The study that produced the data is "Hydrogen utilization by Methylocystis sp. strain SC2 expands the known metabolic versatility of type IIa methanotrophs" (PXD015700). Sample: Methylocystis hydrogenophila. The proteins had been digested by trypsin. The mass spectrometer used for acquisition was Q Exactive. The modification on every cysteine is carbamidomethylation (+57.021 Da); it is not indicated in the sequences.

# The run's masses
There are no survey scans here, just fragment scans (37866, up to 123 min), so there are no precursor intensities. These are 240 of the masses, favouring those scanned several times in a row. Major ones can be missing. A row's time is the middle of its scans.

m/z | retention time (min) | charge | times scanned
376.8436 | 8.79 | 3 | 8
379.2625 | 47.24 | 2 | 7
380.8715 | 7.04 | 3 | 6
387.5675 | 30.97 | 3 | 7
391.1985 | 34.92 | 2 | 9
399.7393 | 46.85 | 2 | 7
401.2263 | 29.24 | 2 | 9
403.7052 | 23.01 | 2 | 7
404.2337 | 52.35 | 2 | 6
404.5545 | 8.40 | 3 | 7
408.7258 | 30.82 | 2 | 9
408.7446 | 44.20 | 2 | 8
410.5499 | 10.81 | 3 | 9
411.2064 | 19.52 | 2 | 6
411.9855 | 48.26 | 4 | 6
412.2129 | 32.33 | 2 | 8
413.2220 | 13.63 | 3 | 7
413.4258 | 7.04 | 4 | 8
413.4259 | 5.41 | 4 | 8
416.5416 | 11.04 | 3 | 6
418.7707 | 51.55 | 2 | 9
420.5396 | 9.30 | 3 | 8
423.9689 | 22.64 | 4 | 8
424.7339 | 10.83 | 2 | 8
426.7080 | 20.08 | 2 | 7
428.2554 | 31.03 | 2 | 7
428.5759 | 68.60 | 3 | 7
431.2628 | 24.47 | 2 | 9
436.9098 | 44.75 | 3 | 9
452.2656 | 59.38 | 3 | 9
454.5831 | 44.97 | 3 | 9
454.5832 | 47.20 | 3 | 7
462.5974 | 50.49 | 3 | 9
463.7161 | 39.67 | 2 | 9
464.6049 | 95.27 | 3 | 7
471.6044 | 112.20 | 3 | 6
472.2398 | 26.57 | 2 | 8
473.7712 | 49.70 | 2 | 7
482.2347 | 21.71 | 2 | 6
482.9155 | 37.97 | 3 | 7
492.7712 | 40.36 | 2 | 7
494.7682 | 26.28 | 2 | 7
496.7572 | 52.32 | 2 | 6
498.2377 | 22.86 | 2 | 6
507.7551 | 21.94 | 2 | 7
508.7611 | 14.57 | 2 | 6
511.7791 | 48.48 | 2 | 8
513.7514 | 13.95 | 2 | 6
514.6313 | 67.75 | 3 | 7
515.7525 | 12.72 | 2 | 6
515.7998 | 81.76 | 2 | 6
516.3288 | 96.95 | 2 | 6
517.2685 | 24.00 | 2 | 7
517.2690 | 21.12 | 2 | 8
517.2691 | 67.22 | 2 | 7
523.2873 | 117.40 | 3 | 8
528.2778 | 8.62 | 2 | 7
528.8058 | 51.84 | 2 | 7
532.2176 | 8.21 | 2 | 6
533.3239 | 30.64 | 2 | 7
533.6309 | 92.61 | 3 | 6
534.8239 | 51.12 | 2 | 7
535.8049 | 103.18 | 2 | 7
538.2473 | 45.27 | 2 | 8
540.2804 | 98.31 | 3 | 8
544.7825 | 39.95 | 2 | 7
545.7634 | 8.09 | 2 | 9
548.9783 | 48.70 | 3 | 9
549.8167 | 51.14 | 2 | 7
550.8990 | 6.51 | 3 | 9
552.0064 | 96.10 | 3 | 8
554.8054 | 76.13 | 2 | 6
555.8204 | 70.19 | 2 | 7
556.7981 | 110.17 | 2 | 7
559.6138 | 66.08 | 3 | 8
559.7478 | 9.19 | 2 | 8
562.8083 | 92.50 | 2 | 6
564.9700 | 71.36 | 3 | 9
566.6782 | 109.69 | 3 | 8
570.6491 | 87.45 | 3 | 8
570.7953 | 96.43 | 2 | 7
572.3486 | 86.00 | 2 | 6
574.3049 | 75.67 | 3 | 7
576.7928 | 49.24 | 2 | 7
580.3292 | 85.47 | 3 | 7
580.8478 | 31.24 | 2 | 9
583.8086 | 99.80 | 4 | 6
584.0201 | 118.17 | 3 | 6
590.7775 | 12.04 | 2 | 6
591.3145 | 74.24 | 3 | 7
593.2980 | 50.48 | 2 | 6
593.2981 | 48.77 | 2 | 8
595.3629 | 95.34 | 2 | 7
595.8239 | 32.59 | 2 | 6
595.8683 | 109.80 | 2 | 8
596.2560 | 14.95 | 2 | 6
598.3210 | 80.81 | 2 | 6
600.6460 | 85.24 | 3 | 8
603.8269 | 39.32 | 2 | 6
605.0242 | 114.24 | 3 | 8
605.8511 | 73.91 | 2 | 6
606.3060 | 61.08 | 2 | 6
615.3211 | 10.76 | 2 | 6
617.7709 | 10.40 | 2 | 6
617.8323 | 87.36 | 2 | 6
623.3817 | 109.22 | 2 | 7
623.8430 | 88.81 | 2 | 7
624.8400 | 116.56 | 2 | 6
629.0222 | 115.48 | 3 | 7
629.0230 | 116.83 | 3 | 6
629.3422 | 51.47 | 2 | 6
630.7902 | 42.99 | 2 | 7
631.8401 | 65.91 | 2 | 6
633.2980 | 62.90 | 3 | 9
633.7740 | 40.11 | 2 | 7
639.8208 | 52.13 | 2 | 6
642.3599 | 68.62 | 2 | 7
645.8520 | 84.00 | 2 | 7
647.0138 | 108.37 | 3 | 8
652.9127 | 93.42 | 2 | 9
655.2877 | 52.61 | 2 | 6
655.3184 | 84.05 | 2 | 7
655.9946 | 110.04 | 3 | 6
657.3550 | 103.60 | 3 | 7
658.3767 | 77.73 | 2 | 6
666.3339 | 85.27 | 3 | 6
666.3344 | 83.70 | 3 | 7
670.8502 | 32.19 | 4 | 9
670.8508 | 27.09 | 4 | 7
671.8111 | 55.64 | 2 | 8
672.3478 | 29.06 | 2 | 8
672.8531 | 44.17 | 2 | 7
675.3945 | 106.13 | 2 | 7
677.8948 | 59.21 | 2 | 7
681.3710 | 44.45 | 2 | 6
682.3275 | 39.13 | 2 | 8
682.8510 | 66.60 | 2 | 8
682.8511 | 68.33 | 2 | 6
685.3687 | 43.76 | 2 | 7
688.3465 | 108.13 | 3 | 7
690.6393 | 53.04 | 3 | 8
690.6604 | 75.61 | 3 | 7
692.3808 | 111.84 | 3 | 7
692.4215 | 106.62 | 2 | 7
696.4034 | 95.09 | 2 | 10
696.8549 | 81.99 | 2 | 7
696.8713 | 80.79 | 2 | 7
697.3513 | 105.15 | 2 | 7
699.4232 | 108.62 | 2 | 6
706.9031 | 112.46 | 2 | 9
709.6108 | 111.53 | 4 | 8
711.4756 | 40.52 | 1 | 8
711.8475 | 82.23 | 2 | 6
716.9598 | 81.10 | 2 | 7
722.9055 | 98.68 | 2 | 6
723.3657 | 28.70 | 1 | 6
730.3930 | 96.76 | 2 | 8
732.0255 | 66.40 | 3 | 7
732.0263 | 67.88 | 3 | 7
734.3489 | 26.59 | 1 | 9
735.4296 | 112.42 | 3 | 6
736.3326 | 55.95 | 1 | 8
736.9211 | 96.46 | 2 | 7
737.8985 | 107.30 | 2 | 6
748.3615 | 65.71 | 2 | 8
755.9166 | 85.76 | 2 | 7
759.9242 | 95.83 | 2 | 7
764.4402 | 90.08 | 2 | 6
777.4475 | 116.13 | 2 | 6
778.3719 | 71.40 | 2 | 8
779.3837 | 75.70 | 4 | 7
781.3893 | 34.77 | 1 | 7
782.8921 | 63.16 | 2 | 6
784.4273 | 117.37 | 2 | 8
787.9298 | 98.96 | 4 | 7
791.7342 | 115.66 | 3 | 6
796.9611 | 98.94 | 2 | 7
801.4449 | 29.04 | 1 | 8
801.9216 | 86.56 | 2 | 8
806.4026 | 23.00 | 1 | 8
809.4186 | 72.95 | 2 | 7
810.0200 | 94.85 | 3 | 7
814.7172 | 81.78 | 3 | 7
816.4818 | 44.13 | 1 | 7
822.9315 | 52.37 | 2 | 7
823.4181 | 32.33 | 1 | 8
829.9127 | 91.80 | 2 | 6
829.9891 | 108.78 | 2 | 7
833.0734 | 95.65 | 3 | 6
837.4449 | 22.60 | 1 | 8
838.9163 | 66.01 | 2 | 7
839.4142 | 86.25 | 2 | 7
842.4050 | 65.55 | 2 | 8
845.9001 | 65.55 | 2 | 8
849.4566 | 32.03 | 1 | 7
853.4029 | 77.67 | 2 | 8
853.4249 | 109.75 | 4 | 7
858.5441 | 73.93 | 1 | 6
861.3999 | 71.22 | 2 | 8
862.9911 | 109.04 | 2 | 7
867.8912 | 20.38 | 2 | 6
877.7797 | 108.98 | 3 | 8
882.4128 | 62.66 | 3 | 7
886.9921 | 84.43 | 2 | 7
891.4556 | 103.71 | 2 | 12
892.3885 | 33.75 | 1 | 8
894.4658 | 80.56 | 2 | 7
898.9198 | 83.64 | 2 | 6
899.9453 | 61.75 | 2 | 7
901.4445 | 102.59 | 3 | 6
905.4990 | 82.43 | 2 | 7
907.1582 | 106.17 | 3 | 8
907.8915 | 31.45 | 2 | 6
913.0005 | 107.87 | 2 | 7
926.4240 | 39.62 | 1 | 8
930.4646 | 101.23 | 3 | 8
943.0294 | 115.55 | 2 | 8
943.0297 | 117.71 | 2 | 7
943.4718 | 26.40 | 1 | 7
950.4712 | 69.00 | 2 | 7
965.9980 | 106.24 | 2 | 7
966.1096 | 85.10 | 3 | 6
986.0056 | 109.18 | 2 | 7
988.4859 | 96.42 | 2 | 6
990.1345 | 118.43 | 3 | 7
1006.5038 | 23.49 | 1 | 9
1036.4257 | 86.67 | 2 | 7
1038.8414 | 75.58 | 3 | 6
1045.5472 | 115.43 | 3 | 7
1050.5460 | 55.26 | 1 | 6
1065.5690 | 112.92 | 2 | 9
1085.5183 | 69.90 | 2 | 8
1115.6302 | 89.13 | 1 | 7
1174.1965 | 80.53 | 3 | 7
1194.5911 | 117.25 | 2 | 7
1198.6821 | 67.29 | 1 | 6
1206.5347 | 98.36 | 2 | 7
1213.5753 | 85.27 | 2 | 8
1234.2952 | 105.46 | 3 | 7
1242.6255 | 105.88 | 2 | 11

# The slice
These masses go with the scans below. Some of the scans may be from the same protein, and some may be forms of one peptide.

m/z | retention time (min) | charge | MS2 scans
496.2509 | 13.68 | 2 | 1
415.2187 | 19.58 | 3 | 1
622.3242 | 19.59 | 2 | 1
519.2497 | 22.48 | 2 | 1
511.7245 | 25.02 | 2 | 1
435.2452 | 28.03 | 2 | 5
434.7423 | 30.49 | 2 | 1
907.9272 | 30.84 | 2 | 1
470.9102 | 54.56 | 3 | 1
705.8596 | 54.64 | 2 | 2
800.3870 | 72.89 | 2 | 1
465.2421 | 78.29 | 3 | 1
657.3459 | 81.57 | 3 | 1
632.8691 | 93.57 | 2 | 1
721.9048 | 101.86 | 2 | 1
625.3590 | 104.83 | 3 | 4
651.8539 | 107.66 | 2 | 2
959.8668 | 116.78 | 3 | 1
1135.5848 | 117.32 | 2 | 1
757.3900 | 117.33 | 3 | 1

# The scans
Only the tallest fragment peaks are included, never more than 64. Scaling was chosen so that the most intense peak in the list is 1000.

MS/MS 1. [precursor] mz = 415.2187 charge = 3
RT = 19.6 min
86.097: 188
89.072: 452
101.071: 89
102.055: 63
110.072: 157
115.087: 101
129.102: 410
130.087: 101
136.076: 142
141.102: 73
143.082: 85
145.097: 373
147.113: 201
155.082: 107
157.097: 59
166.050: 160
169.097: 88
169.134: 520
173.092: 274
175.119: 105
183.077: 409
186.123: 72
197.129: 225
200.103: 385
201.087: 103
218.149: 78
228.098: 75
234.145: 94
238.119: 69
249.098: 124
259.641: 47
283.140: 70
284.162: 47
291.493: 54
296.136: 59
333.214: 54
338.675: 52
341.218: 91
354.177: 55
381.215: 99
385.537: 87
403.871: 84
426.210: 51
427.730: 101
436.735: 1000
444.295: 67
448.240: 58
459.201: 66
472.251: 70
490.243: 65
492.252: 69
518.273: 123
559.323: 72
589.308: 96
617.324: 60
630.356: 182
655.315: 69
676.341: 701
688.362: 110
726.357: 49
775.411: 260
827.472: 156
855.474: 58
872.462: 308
Sequences that fit:
1. AQTAPVSAHYAK	0.99
Ion assignments:
101.071	imm. Q
110.072	imm. H
129.102	y1-H2O
130.087	y1-NH3
136.076	imm. Y
141.102	int AP-CO
145.097	int TA-CO
147.113	y1
155.082	int TA-H2O
169.097	int AP
169.134	int PV-CO
173.092	int TA
183.077	b2-NH3
197.129	int PV
200.103	b2
218.149	y2
259.641	y4(2+)
283.140	b3-H2O
284.162	int PVS
296.136	int SAH
338.675	y6(2+)
354.177	b4-H2O
381.215	y3
427.730	y8-H2O(2+)
436.735	y8(2+)
459.201	int SAHY
472.251	y9(2+)
518.273	y4
589.308	y5
655.315	int PVSAHY
676.341	y6
775.411	y7
872.462	y8

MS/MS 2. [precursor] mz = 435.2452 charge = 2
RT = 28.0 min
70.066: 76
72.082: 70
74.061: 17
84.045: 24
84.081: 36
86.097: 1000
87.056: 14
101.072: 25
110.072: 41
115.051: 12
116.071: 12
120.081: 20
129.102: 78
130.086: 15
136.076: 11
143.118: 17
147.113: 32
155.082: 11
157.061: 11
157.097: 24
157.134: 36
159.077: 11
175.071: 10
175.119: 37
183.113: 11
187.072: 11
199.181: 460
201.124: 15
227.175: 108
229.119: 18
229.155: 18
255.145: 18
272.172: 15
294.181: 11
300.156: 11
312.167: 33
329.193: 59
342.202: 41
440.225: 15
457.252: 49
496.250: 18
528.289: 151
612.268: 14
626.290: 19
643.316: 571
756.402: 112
Sequences that fit:
1. LLDAQGPR	0.99
Ion assignments:
70.066	imm. P
84.045	imm. Q-NH3
86.097	imm. L/I
101.072	imm. Q
155.082	int GP
159.077	int DA-CO
175.119	y1
187.072	int DA
199.181	a2
201.124	int LD-CO
227.175	b2
229.119	int LD
255.145	y2-NH3
272.172	y2
300.156	int LDA
312.167	y3-NH3
329.193	y3
342.202	b3
440.225	y4-NH3
457.252	y4
528.289	y5
626.290	y6-NH3
643.316	y6
756.402	y7

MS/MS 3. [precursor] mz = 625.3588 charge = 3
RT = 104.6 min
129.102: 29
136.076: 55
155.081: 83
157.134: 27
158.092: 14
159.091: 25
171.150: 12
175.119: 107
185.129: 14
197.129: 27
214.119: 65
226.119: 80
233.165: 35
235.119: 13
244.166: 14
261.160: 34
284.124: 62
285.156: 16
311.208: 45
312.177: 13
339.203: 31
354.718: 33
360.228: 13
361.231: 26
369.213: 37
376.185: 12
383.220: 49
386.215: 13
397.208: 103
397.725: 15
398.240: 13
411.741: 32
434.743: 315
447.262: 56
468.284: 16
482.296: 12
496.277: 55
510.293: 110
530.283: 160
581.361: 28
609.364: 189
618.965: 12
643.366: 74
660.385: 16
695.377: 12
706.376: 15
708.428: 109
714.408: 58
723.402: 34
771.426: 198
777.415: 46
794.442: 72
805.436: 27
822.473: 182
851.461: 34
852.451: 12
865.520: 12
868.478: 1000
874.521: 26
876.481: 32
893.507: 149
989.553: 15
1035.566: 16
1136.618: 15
Sequences that fit:
1. VPADIIVNALPGAIFAHR	0.95
Ion assignments:
155.081	int PG
157.134	int AL-CO
158.092	y1-NH3
175.119	y1
185.129	int AL
197.129	b2
214.119	int VN
226.119	int PGA
233.165	int IF-CO
261.160	int IF
284.124	int PAD
285.156	int VNA
312.177	y2
339.203	int ALPG
383.220	y3
386.215	y7(2+)
397.208	int PADI
398.240	int IVNA
434.743	y8(2+)
468.284	a5
496.277	b5
510.293	int PADII
530.283	y4
609.364	b6
643.366	y5
708.428	b7
714.408	y6
771.426	y7
805.436	b8-NH3
822.473	b8
851.461	y8-NH3
865.520	a9
868.478	y8
876.481	b9-NH3
893.507	b9
1035.566	y10-NH3

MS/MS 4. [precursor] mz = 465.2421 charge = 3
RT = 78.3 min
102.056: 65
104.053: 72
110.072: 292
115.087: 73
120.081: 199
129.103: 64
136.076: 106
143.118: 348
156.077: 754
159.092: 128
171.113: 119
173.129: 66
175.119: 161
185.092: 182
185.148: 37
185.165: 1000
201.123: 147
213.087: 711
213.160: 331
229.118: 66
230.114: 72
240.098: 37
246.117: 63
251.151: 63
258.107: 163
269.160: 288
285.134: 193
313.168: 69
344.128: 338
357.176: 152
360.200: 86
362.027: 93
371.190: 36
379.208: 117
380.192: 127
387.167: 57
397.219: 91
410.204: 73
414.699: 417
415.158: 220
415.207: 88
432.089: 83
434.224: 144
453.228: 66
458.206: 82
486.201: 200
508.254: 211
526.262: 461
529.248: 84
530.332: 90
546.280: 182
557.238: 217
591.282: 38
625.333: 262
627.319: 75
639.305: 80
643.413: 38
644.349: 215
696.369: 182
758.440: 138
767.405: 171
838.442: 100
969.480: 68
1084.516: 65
Sequences that fit:
1. LVPDMAAAVEQIH	0.99
Ion assignments:
102.056	imm. E
104.053	imm. M
110.072	imm. H
143.118	int AV-CO
156.077	y1
171.113	int AV
185.092	int PD-CO
185.165	a2
201.123	int VE-CO
213.087	int PD
213.160	b2
229.118	int VE
230.114	int EQ-CO
240.098	int EQ-H2O
251.151	y2-H2O
258.107	int EQ
269.160	y2
313.168	y5(2+)
344.128	int PDM
357.176	int VEQ
371.190	int EQI
379.208	y3-H2O
380.192	y3-NH3
397.219	y3
486.201	int PDMAA
508.254	y4-H2O
526.262	y4
557.238	int PDMAAA
591.282	y11(2+)
625.333	y5
627.319	b6
696.369	y6
767.405	y7
838.442	y8
969.480	y9
1084.516	y10

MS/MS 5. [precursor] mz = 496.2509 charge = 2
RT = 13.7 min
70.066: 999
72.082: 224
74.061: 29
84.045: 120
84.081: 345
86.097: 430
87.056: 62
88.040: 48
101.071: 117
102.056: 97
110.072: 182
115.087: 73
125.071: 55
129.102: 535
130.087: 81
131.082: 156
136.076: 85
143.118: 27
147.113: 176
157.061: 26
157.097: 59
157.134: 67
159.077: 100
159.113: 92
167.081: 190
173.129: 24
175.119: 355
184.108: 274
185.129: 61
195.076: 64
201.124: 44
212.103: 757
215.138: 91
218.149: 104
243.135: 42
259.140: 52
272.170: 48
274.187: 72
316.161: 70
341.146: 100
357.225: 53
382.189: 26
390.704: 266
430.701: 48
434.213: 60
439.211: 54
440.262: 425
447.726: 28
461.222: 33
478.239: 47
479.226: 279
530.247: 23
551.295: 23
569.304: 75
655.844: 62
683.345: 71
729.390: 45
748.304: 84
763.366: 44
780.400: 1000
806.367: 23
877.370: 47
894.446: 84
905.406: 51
Sequences that fit:
1. PNPNEPAPR	0.99
Ion assignments:
70.066	imm. P
84.045	imm. E-H2O
87.056	imm. N
102.056	imm. E
175.119	y1
184.108	a2
195.076	b2-NH3
212.103	b2
272.170	y2
341.146	int PNE
382.189	y7-NH3(2+)
390.704	y7(2+)
439.211	y8-NH3(2+)
440.262	y4
447.726	y8(2+)
551.295	y5-H2O
569.304	y5
683.345	y6
780.400	y7
894.446	y8

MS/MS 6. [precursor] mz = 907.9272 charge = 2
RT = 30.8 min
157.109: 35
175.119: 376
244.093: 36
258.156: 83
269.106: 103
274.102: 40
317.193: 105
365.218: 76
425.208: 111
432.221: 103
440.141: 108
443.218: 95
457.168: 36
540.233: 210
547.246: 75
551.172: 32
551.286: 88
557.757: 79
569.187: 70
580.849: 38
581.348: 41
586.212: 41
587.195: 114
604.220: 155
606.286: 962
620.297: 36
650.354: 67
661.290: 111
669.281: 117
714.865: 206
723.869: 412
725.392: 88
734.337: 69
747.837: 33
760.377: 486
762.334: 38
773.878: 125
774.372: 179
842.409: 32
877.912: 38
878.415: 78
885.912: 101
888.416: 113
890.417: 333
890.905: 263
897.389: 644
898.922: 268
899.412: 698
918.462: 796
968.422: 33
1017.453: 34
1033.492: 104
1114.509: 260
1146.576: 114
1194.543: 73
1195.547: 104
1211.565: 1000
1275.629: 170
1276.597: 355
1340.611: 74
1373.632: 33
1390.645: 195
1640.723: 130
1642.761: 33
Sequences that fit:
1. MHRDEIDALNSQTER	0.99
Ion assignments:
157.109	y1-H2O
175.119	y1
269.106	b2
425.208	b3
540.233	b4
620.297	y5
669.281	b5
734.337	y6
747.837	b13-NH3(2+)
773.878	y13(2+)
842.409	y14(2+)
897.389	b7
898.922	p-H2O(2+)
899.412	p-NH3(2+)
918.462	y8
968.422	b8
1033.492	y9
1146.576	y10
1195.547	b10
1275.629	y11
1373.632	y12-NH3
1390.645	y12
1640.723	b14
Likely also present: GDTSNEPPENLNDDAAR, charge 2, m/z 907.89; its peaks: b3 274.102, y3 317.193, y4 432.221, y5 547.246, b6 604.220, y6 661.290, y7 774.372, y8 888.416, y9 1017.453, y10 1114.509, y11 1211.565, y12 1340.611

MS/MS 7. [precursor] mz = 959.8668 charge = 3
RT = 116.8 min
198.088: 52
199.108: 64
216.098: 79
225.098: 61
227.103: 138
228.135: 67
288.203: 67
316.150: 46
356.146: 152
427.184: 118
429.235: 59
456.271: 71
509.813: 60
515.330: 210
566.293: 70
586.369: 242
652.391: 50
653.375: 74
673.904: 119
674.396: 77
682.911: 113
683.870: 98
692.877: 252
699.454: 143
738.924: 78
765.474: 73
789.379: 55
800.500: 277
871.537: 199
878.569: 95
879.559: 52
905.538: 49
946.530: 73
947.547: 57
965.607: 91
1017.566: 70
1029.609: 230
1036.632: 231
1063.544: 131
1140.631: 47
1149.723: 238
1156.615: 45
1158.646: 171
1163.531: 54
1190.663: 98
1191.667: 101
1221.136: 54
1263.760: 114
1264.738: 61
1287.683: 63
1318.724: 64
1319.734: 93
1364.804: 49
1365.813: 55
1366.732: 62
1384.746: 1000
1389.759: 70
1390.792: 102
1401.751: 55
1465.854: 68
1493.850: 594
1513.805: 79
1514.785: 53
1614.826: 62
Sequences that fit:
1. LWRPVLLSALNTEPEEASATLAGAVLR	0.99
Ion assignments:
198.088	int NT-H2O
199.108	int EP-CO
216.098	int NT
227.103	int EP
228.135	int LN
288.203	y2
356.146	int EPE
427.184	int PEEA
456.271	b3
509.813	b9-H2O(2+)
515.330	y5
586.369	y6
652.391	b5
673.904	b12-H2O(2+)
674.396	b12-NH3(2+)
682.911	b12(2+)
683.870	y14-H2O(2+)
692.877	y14(2+)
699.454	y7
738.924	b13-NH3(2+)
765.474	b6
800.500	y8
871.537	y9
878.569	b7
965.607	b8
1029.609	y11
1036.632	b9
1140.631	y12-H2O
1149.723	b10
1158.646	y12
1263.760	b11
1287.683	y13
1364.804	b12
1365.813	b12 M+1
1366.732	y14-H2O
1384.746	y14
1465.854	a13
1493.850	b13
1513.805	y15
1614.826	y16

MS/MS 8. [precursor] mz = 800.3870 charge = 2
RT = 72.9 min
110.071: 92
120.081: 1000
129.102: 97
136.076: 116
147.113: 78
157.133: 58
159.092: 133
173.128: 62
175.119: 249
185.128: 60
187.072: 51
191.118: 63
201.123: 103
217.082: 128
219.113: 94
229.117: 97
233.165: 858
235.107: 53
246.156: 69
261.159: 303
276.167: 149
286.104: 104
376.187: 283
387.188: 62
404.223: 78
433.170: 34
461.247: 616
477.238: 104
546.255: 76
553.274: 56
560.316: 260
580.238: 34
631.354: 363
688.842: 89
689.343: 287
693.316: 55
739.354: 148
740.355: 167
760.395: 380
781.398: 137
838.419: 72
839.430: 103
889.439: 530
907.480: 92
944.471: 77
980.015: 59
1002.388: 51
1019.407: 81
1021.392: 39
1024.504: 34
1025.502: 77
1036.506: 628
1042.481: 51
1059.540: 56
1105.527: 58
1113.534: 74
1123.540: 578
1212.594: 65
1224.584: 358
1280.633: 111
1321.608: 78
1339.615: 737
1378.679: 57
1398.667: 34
Sequences that fit:
1. FLDTSFEEAVGQTR	0.99
Ion assignments:
120.081	imm. F
175.119	y1
201.123	int LD-CO
217.082	int DT
229.117	int LD
233.165	a2
235.107	int SF
261.159	b2
276.167	y2
376.187	b3
404.223	y3
461.247	y4
477.238	b4
546.255	b5-H2O
560.316	y5
631.354	y6
760.395	y7
889.439	y8
1036.506	y9
1105.527	y10-H2O
1123.540	y10
1224.584	y11
1321.608	y12-H2O
1339.615	y12

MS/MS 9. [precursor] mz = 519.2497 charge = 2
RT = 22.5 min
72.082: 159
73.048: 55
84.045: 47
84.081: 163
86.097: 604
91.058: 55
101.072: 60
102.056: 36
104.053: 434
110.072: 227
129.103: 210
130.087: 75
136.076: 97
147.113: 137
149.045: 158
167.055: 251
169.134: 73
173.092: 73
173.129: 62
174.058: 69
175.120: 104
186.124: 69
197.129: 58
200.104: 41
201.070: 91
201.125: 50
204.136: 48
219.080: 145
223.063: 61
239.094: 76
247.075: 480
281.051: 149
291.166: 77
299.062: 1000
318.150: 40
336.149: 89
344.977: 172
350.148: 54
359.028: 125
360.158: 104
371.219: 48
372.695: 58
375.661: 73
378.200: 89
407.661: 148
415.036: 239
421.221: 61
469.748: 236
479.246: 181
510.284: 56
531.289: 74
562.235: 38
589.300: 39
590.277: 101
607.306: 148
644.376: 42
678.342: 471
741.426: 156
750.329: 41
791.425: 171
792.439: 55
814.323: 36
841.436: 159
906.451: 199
Sequences that fit:
1. MDIAQTSSGK	0.99
Ion assignments:
84.045	imm. Q-NH3
84.081	imm. K-NH3
86.097	imm. L/I
101.072	imm. Q
104.053	imm. M
129.103	y1-H2O
130.087	y1-NH3
147.113	y1
186.124	y2-H2O
204.136	y2
219.080	a2
247.075	b2
291.166	y3
360.158	b3
378.200	y4
479.246	y5
589.300	y6-H2O
590.277	y6-NH3
607.306	y6
678.342	y7
791.425	y8
906.451	y9

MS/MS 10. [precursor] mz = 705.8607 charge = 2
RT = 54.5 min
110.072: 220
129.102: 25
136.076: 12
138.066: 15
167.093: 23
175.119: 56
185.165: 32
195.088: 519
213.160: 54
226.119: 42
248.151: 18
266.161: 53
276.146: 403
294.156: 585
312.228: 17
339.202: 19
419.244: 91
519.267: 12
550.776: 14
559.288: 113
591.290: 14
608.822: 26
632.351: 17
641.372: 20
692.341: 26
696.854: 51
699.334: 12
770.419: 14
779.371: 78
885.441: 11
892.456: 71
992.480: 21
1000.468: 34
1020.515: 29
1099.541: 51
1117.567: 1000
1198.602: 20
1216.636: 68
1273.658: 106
Sequences that fit:
1. HGVPQLSTGDMLR	0.99
Ion assignments:
110.072	imm. H
167.093	a2
175.119	y1
195.088	b2
226.119	int PQ
266.161	a3
276.146	b3-H2O
294.156	b3
339.202	int PQL
419.244	y3
519.267	b5
550.776	y10-NH3(2+)
559.288	y10(2+)
591.290	y5
608.822	y11(2+)
632.351	b6
692.341	y6
696.854	p-H2O(2+)
779.371	y7
892.456	y8
992.480	b10
1020.515	y9
1117.567	y10
1216.636	y11
1273.658	y12

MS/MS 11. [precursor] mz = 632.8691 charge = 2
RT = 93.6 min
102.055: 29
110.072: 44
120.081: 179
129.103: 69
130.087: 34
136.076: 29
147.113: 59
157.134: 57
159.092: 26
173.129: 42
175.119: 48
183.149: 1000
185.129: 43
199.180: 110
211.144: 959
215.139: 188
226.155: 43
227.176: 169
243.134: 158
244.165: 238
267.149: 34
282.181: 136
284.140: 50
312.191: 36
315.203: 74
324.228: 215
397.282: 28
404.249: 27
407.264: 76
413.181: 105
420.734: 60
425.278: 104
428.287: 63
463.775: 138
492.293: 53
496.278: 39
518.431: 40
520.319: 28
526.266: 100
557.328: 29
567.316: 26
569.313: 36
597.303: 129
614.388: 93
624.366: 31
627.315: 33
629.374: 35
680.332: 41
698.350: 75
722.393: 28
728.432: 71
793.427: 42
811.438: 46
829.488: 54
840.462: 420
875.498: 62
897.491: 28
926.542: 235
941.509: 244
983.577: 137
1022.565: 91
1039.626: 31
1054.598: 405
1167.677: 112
Sequences that fit:
1. PLLTPWELAPK	0.99
Ion assignments:
102.055	imm. E
129.103	y1-H2O
130.087	y1-NH3
147.113	y1
157.134	int LA-CO
159.092	imm. W
183.149	a2
185.129	int LA
199.180	int LL-CO
211.144	b2
215.139	int LT
226.155	y2-H2O
227.176	int LL
243.134	int EL
244.165	y2
282.181	int LAP
284.140	int PW
312.191	int LTP
315.203	y3
324.228	b3
397.282	a4
407.264	b4-H2O
413.181	int PWE
420.734	y7(2+)
425.278	b4
428.287	y4
526.266	int PWEL
557.328	y5
597.303	int PWELA
840.462	y7
941.509	y8
1054.598	y9
1167.677	y10

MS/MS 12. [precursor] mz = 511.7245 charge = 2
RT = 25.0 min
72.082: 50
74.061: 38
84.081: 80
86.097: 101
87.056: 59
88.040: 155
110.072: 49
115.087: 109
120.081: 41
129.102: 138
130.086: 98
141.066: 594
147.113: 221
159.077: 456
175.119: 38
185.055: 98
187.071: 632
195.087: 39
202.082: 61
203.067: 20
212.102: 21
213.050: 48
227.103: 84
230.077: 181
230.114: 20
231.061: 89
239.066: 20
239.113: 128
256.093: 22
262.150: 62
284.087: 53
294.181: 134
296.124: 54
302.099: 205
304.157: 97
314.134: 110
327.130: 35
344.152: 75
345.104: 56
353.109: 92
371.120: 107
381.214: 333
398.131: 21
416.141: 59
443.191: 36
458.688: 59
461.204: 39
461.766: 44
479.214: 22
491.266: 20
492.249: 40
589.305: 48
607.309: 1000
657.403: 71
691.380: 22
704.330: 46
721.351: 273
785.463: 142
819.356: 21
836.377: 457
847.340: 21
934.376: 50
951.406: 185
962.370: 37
Sequences that fit:
1. ADDNPESFK	0.99
Ion assignments:
84.081	imm. K-NH3
87.056	imm. N
88.040	imm. D
120.081	imm. F
129.102	y1-H2O
130.086	y1-NH3
147.113	y1
159.077	a2
187.071	b2
202.082	int DN-CO
203.067	int DD-CO
212.102	int NP
227.103	int PE
230.077	int DN
231.061	int DD
284.087	b3-H2O
294.181	y2
296.124	int PES-H2O
302.099	b3
304.157	y5(2+)
314.134	int PES
327.130	int DNP
345.104	int DDN
381.214	y3
398.131	b4-H2O
416.141	b4
461.204	int PESF
492.249	y4-H2O
607.309	y5
704.330	y6-NH3
721.351	y6
819.356	y7-NH3
836.377	y7
934.376	y8-NH3
951.406	y8

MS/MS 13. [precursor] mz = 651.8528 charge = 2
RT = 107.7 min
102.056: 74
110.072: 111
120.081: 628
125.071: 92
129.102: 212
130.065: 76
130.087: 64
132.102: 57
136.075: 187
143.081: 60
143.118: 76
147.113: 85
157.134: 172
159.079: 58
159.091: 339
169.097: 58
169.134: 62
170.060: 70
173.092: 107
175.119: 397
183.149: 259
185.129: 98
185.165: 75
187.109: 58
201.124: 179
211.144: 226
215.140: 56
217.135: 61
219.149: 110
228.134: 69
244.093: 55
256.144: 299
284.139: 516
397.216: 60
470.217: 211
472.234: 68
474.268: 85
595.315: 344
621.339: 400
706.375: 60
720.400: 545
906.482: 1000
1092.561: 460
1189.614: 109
Sequences that fit: unknown

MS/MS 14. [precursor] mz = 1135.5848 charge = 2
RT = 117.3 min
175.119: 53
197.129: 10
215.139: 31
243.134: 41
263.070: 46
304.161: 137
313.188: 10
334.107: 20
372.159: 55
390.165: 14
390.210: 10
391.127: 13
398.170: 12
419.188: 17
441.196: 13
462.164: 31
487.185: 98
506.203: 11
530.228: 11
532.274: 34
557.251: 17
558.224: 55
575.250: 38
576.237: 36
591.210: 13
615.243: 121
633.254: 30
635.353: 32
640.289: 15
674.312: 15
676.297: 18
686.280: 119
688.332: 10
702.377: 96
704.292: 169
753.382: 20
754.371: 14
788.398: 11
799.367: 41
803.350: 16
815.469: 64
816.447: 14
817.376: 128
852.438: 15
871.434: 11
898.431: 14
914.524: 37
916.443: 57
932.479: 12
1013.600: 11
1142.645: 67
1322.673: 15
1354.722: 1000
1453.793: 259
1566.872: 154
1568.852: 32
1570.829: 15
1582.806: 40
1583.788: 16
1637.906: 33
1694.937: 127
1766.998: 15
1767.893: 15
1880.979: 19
Sequences that fit:
1. EIM[Oxidation]DAGALVPDEVVIGLIDER	0.99
Ion assignments:
175.119	y1
197.129	int VP
215.139	a2
243.134	b2
263.070	int M[Oxidation]D
304.161	y2
313.188	int AGAL
334.107	int M[Oxidation]DA
372.159	b3-H2O
390.165	b3
391.127	int M[Oxidation]DAG
419.188	y3
441.196	b4-CH4SO
487.185	b4-H2O
532.274	y4
558.224	b5-H2O
576.237	b5
615.243	b6-H2O
633.254	b6
676.297	a7
686.280	b7-H2O
702.377	y6
704.292	b7
753.382	b8-CH4SO
799.367	b8-H2O
815.469	y7
817.376	b8
898.431	b9-H2O
914.524	y8
916.443	b9
932.479	y18-NH3(2+)
1013.600	y9
1142.645	y10
1354.722	y12
1453.793	y13
1566.872	y14
1637.906	y15
1694.937	y16
1880.979	y18

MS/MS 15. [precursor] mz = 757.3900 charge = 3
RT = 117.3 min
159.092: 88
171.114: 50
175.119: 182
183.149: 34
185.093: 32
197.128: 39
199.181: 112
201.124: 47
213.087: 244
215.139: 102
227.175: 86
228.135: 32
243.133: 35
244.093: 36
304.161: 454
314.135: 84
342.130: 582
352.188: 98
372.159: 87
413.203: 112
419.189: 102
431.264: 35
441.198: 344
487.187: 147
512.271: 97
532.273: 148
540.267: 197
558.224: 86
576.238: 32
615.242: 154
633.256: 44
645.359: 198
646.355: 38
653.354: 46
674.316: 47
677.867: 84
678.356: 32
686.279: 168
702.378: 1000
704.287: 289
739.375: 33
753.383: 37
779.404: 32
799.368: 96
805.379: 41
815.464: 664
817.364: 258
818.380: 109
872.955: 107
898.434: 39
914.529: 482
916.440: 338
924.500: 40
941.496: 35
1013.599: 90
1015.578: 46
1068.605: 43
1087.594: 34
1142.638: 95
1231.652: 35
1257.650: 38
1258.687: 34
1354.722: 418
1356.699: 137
Same neutral mass as scan 14, at another charge and at about the same time. Shared peaks include scan 14's y3, y4, y6, y7, y8, y9, y10 and y12.
Sequences that fit:
1. EIM[Oxidation]DAGALVPDEVVIGLIDER	0.99
Ion assignments:
171.114	int IG
175.119	y1
185.093	int PD-CO
197.128	int VP
199.181	int LI-CO
213.087	int PD
215.139	a2
227.175	int LI
243.133	b2
244.093	int DAG
304.161	y2
342.130	int PDE
372.159	b3-H2O
419.189	y3
441.198	b4-CH4SO
487.187	b4-H2O
532.273	y4
540.267	int PDEVV
558.224	b5-H2O
576.238	b5
615.242	b6-H2O
633.256	b6
645.359	y5
653.354	int PDEVVI
677.867	y12(2+)
686.279	b7-H2O
702.378	y6
704.287	b7
753.383	b8-CH4SO
799.368	b8-H2O
815.464	y7
817.364	b8
898.434	b9-H2O
914.529	y8
916.440	b9
1013.599	y9
1142.638	y10
1257.650	y11
1354.722	y12

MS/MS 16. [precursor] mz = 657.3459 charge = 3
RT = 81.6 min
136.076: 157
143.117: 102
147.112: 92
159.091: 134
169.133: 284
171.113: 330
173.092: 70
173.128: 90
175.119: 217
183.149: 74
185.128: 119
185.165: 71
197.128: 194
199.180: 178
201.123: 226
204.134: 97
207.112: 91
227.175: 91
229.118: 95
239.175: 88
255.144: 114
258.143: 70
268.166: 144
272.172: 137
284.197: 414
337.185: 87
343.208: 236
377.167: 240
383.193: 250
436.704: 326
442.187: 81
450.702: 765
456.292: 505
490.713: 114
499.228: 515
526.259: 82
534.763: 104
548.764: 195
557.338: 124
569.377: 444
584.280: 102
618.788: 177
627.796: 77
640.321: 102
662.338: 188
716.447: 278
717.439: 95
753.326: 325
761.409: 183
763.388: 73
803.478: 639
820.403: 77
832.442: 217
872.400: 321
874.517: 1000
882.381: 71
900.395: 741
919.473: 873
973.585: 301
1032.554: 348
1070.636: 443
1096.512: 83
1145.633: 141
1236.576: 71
Sequences that fit:
1. THRDENFPVASFLIAPR	0.99
Ion assignments:
143.117	int VA-CO
169.133	int PV-CO
171.113	int VA
175.119	y1
185.128	int IA
197.128	int PV
199.180	int LI-CO
227.175	int LI
255.144	y2-NH3
258.143	int VAS
268.166	int PVA
272.172	y2
343.208	y3
377.167	b6(2+)
442.187	b7-NH3(2+)
450.702	b7(2+)
456.292	y4
490.713	b8-NH3(2+)
499.228	b8(2+)
548.764	b9(2+)
569.377	y5
584.280	b10(2+)
618.788	b11-H2O(2+)
627.796	b11(2+)
716.447	y6
753.326	b6
803.478	y7
872.400	a7
874.517	y8
882.381	b7-H2O
900.395	b7
973.585	y9
1070.636	y10
1096.512	b9
1236.576	b11-H2O

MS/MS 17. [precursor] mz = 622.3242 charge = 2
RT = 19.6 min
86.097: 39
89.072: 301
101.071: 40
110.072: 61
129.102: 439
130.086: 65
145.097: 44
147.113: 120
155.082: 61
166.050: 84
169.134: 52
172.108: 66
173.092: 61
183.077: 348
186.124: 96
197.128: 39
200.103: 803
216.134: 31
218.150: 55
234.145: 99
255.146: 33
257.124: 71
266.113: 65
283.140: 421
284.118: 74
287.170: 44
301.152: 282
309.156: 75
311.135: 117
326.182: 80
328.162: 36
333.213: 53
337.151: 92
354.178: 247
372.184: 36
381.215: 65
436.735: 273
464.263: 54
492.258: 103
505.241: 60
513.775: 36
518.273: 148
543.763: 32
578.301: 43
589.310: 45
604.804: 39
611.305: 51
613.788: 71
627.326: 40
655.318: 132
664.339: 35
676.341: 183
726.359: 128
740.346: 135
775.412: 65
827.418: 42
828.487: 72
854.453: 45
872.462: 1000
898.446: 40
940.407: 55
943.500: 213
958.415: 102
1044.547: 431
Same neutral mass as scan 1, in a different charge state and at about the same time. Recurring here: scan 1's y2, y3, y4, y5, y6, y7, y8 and y8(2+).
Sequences that fit:
1. AQTAPVSAHYAK	0.99
Ion assignments:
101.071	imm. Q
110.072	imm. H
129.102	y1-H2O
130.086	y1-NH3
145.097	int TA-CO
147.113	y1
155.082	int TA-H2O
169.134	int PV-CO
172.108	a2
173.092	int TA
183.077	b2-NH3
197.128	int PV
200.103	b2
218.150	y2
283.140	b3-H2O
301.152	b3
354.178	b4-H2O
372.184	b4
381.215	y3
436.735	y8(2+)
492.258	int PVSAH
505.241	b10-NH3(2+)
513.775	y10-H2O(2+)
518.273	y4
589.310	y5
655.318	int PVSAHY
676.341	y6
775.412	y7
854.453	y8-H2O
872.462	y8
943.500	y9
1044.547	y10

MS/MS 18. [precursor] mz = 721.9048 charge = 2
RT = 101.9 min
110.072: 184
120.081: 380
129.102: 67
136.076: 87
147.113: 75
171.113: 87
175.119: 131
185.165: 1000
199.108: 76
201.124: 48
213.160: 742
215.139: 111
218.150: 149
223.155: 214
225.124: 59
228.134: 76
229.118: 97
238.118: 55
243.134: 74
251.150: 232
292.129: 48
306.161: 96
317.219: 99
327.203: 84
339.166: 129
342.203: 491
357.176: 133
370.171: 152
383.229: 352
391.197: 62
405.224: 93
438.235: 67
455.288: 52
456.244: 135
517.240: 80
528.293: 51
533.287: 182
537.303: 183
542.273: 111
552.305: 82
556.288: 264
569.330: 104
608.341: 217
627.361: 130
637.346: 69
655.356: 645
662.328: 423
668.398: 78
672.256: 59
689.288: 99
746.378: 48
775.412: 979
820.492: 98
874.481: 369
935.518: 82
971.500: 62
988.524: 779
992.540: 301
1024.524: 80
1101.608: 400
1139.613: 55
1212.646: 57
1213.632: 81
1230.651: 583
Sequences that fit:
1. LVEINVIEQVMR	0.99
Ion assignments:
175.119	y1
185.165	a2
201.124	int VE-CO
213.160	b2
215.139	int EI-CO
225.124	int EI-H2O
228.134	int IN
229.118	int VE
243.134	int EI
306.161	y2
327.203	int INV
339.166	int EIN-H2O
342.203	b3
357.176	int EIN
405.224	y3
455.288	b4
456.244	int VEIN
533.287	y4
552.305	b5-NH3
569.330	b5
662.328	y5
668.398	b6
775.412	y6
874.481	y7
971.500	y8-NH3
988.524	y8
1101.608	y9
1212.646	y10-H2O
1213.632	y10-NH3
1230.651	y10
Likely also present: HISFAVPTGNFGDVLAGYVAK, charge 3, m/z 721.71; its peaks: y1 147.113, y2 218.150, b2 251.150, y3 317.219, y5 537.303, b5 556.288, y6 608.341, b6 655.356, y8 820.492, y9 935.518, y10 992.540, b10 1024.524, y11 1139.613

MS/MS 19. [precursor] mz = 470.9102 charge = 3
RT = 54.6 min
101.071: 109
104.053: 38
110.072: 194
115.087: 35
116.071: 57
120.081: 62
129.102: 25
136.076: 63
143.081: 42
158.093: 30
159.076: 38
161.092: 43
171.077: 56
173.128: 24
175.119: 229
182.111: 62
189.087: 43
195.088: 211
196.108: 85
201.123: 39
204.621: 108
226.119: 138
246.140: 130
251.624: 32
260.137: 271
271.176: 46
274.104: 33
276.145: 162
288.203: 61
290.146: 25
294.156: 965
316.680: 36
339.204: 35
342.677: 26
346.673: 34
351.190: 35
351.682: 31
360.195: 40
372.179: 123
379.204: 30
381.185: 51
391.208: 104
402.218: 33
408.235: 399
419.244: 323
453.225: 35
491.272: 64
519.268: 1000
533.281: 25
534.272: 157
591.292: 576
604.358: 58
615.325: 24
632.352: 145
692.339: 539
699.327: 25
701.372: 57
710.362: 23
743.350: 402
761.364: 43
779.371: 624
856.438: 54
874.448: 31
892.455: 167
Same neutral mass as scan 10, in a different charge state and at about the same time. Recurring here: that scan's b5, b6, y1, y3, y5, y6, y7 and y8.
Sequences that fit:
1. HGVPQLSTGDMLR	0.99
Ion assignments:
101.071	imm. Q
104.053	imm. M
110.072	imm. H
158.093	y1-NH3
159.076	int TG
161.092	int ST-CO
171.077	int ST-H2O
173.128	int LS-CO
175.119	y1
189.087	int ST
195.088	b2
196.108	b4(2+)
201.123	int LS
226.119	int PQ
251.624	b5-NH3(2+)
260.137	b5(2+)
271.176	y2-NH3
274.104	int TGD
276.145	b3-H2O
288.203	y2
294.156	b3
316.680	b6(2+)
339.204	int PQL
346.673	y6(2+)
351.190	b7-H2O(2+)
351.682	b7-NH3(2+)
360.195	b7(2+)
381.185	y7-H2O(2+)
391.208	b4
402.218	y3-NH3
419.244	y3
491.272	a5
519.268	b5
534.272	y4
591.292	y5
604.358	a6
615.325	b6-NH3
632.352	b6
692.339	y6
701.372	b7-H2O
761.364	y7-H2O
779.371	y7
874.448	y8-H2O
892.455	y8

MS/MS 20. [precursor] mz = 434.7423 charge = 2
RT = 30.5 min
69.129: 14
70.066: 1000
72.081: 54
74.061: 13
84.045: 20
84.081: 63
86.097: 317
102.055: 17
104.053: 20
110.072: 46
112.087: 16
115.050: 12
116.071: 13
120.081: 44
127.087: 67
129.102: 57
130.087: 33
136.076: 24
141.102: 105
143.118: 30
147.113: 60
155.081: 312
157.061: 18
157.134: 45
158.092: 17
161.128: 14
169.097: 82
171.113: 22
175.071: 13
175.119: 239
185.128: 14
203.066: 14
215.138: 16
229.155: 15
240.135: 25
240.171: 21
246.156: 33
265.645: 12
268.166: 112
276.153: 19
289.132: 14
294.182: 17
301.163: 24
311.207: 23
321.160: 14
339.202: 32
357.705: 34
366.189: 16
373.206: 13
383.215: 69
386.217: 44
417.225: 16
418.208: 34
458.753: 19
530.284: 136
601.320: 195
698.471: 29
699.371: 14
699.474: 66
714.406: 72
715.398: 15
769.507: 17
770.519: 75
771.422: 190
Sequences that fit:
1. PGIAFAHR	0.50
2. PGAIFAHR	0.25
Ion assignments for the first candidate:
70.066	imm. P
86.097	imm. L/I
110.072	imm. H
112.087	imm. R-NH3
120.081	imm. F
127.087	a2
143.118	int GI-CO
155.081	b2
157.134	int IA-CO
158.092	y1-NH3
171.113	int GI
175.119	y1
185.128	int IA
240.171	a3
265.645	y4(2+)
268.166	b3
301.163	y5(2+)
311.207	a4
339.202	b4
357.705	y6(2+)
366.189	y3-NH3
383.215	y3
386.217	y7(2+)
530.284	y4
601.320	y5
714.406	y6
771.422	y7

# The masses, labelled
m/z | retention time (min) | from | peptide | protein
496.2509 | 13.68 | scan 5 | PNPNEPAPR | GIY-YIG nuclease family protein (A0A3G8MBU9)
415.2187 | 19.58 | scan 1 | AQTAPVSAHYAK | adk
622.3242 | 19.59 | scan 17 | AQTAPVSAHYAK | adk
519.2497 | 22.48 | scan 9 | MDIAQTSSGK | hpnC
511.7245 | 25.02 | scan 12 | ADDNPESFK | adk
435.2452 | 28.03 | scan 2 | LLDAQGPR | HupE/UreJ family protein (A0A3G8M7V6)
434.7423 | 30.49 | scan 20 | PGIAFAHR (uncertain) | -
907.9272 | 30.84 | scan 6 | MHRDEIDALNSQTER | Carbonic anhydrase (A0A3G8MAP9)
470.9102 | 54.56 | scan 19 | HGVPQLSTGDMLR | a variant or close relative of adk
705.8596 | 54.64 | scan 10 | HGVPQLSTGDMLR | a variant or close relative of adk
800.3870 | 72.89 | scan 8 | FLDTSFEEAVGQTR | GIY-YIG nuclease family protein (A0A3G8MBU9)
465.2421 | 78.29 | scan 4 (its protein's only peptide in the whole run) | LVPDMAAAVEQIH | PepSY domain-containing protein (A0A3G8M5F9) (rests on one peptide)
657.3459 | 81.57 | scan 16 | THRDENFPVASFLIAPR | hpnC
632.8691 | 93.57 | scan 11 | PLLTPWELAPK | HupE/UreJ family protein (A0A3G8M7V6)
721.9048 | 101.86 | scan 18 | LVEINVIEQVMR | Carbonic anhydrase (A0A3G8MAP9)
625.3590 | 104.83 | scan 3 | VPADIIVNALPGAIFAHR | Carbonic anhydrase (A0A3G8MAP9)
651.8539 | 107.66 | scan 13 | not assigned | -
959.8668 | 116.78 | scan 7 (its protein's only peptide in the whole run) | LWRPVLLSALNTEPEEASATLAGAVLR | NAD(P)-binding protein (A0ABX6EIE4) (rests on one peptide)
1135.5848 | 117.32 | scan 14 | EIM[Oxidation]DAGALVPDEVVIGLIDER | adk
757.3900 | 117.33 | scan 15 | EIM[Oxidation]DAGALVPDEVVIGLIDER | adk

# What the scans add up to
- Scans 1, 10, 12, 14, 15, 17 and 19: 4 peptides of Adenylate kinase (adk, A0ABX6EIL0, Methylocystis rosea) or of its close relatives.
- Scans 2 and 11: 2 peptides of HupE/UreJ family protein (EHO51_11265, A0A3G8M7V6, Methylocystis rosea). These scans cover residues 136-143 and 189-199 of its 380 residues.
- Scans 3, 6 and 18: 3 peptides of Carbonic anhydrase (EHO51_11995, A0A3G8MAP9, Methylocystis rosea). These scans cover residues 47-64, 131-145 and 149-160 of its 215 residues.
- Scans 5 and 8: 2 peptides of GIY-YIG nuclease family protein (EHO51_19685, A0A3G8MBU9, Methylocystis rosea). These scans cover residues 2-10 and 33-46 of its 244 residues.
- Scans 9 and 16: 2 peptides of Squalene synthase HpnC (hpnC, A0A3G8M0D5, Methylocystis rosea). These scans cover residues 1-27 of its 300 residues.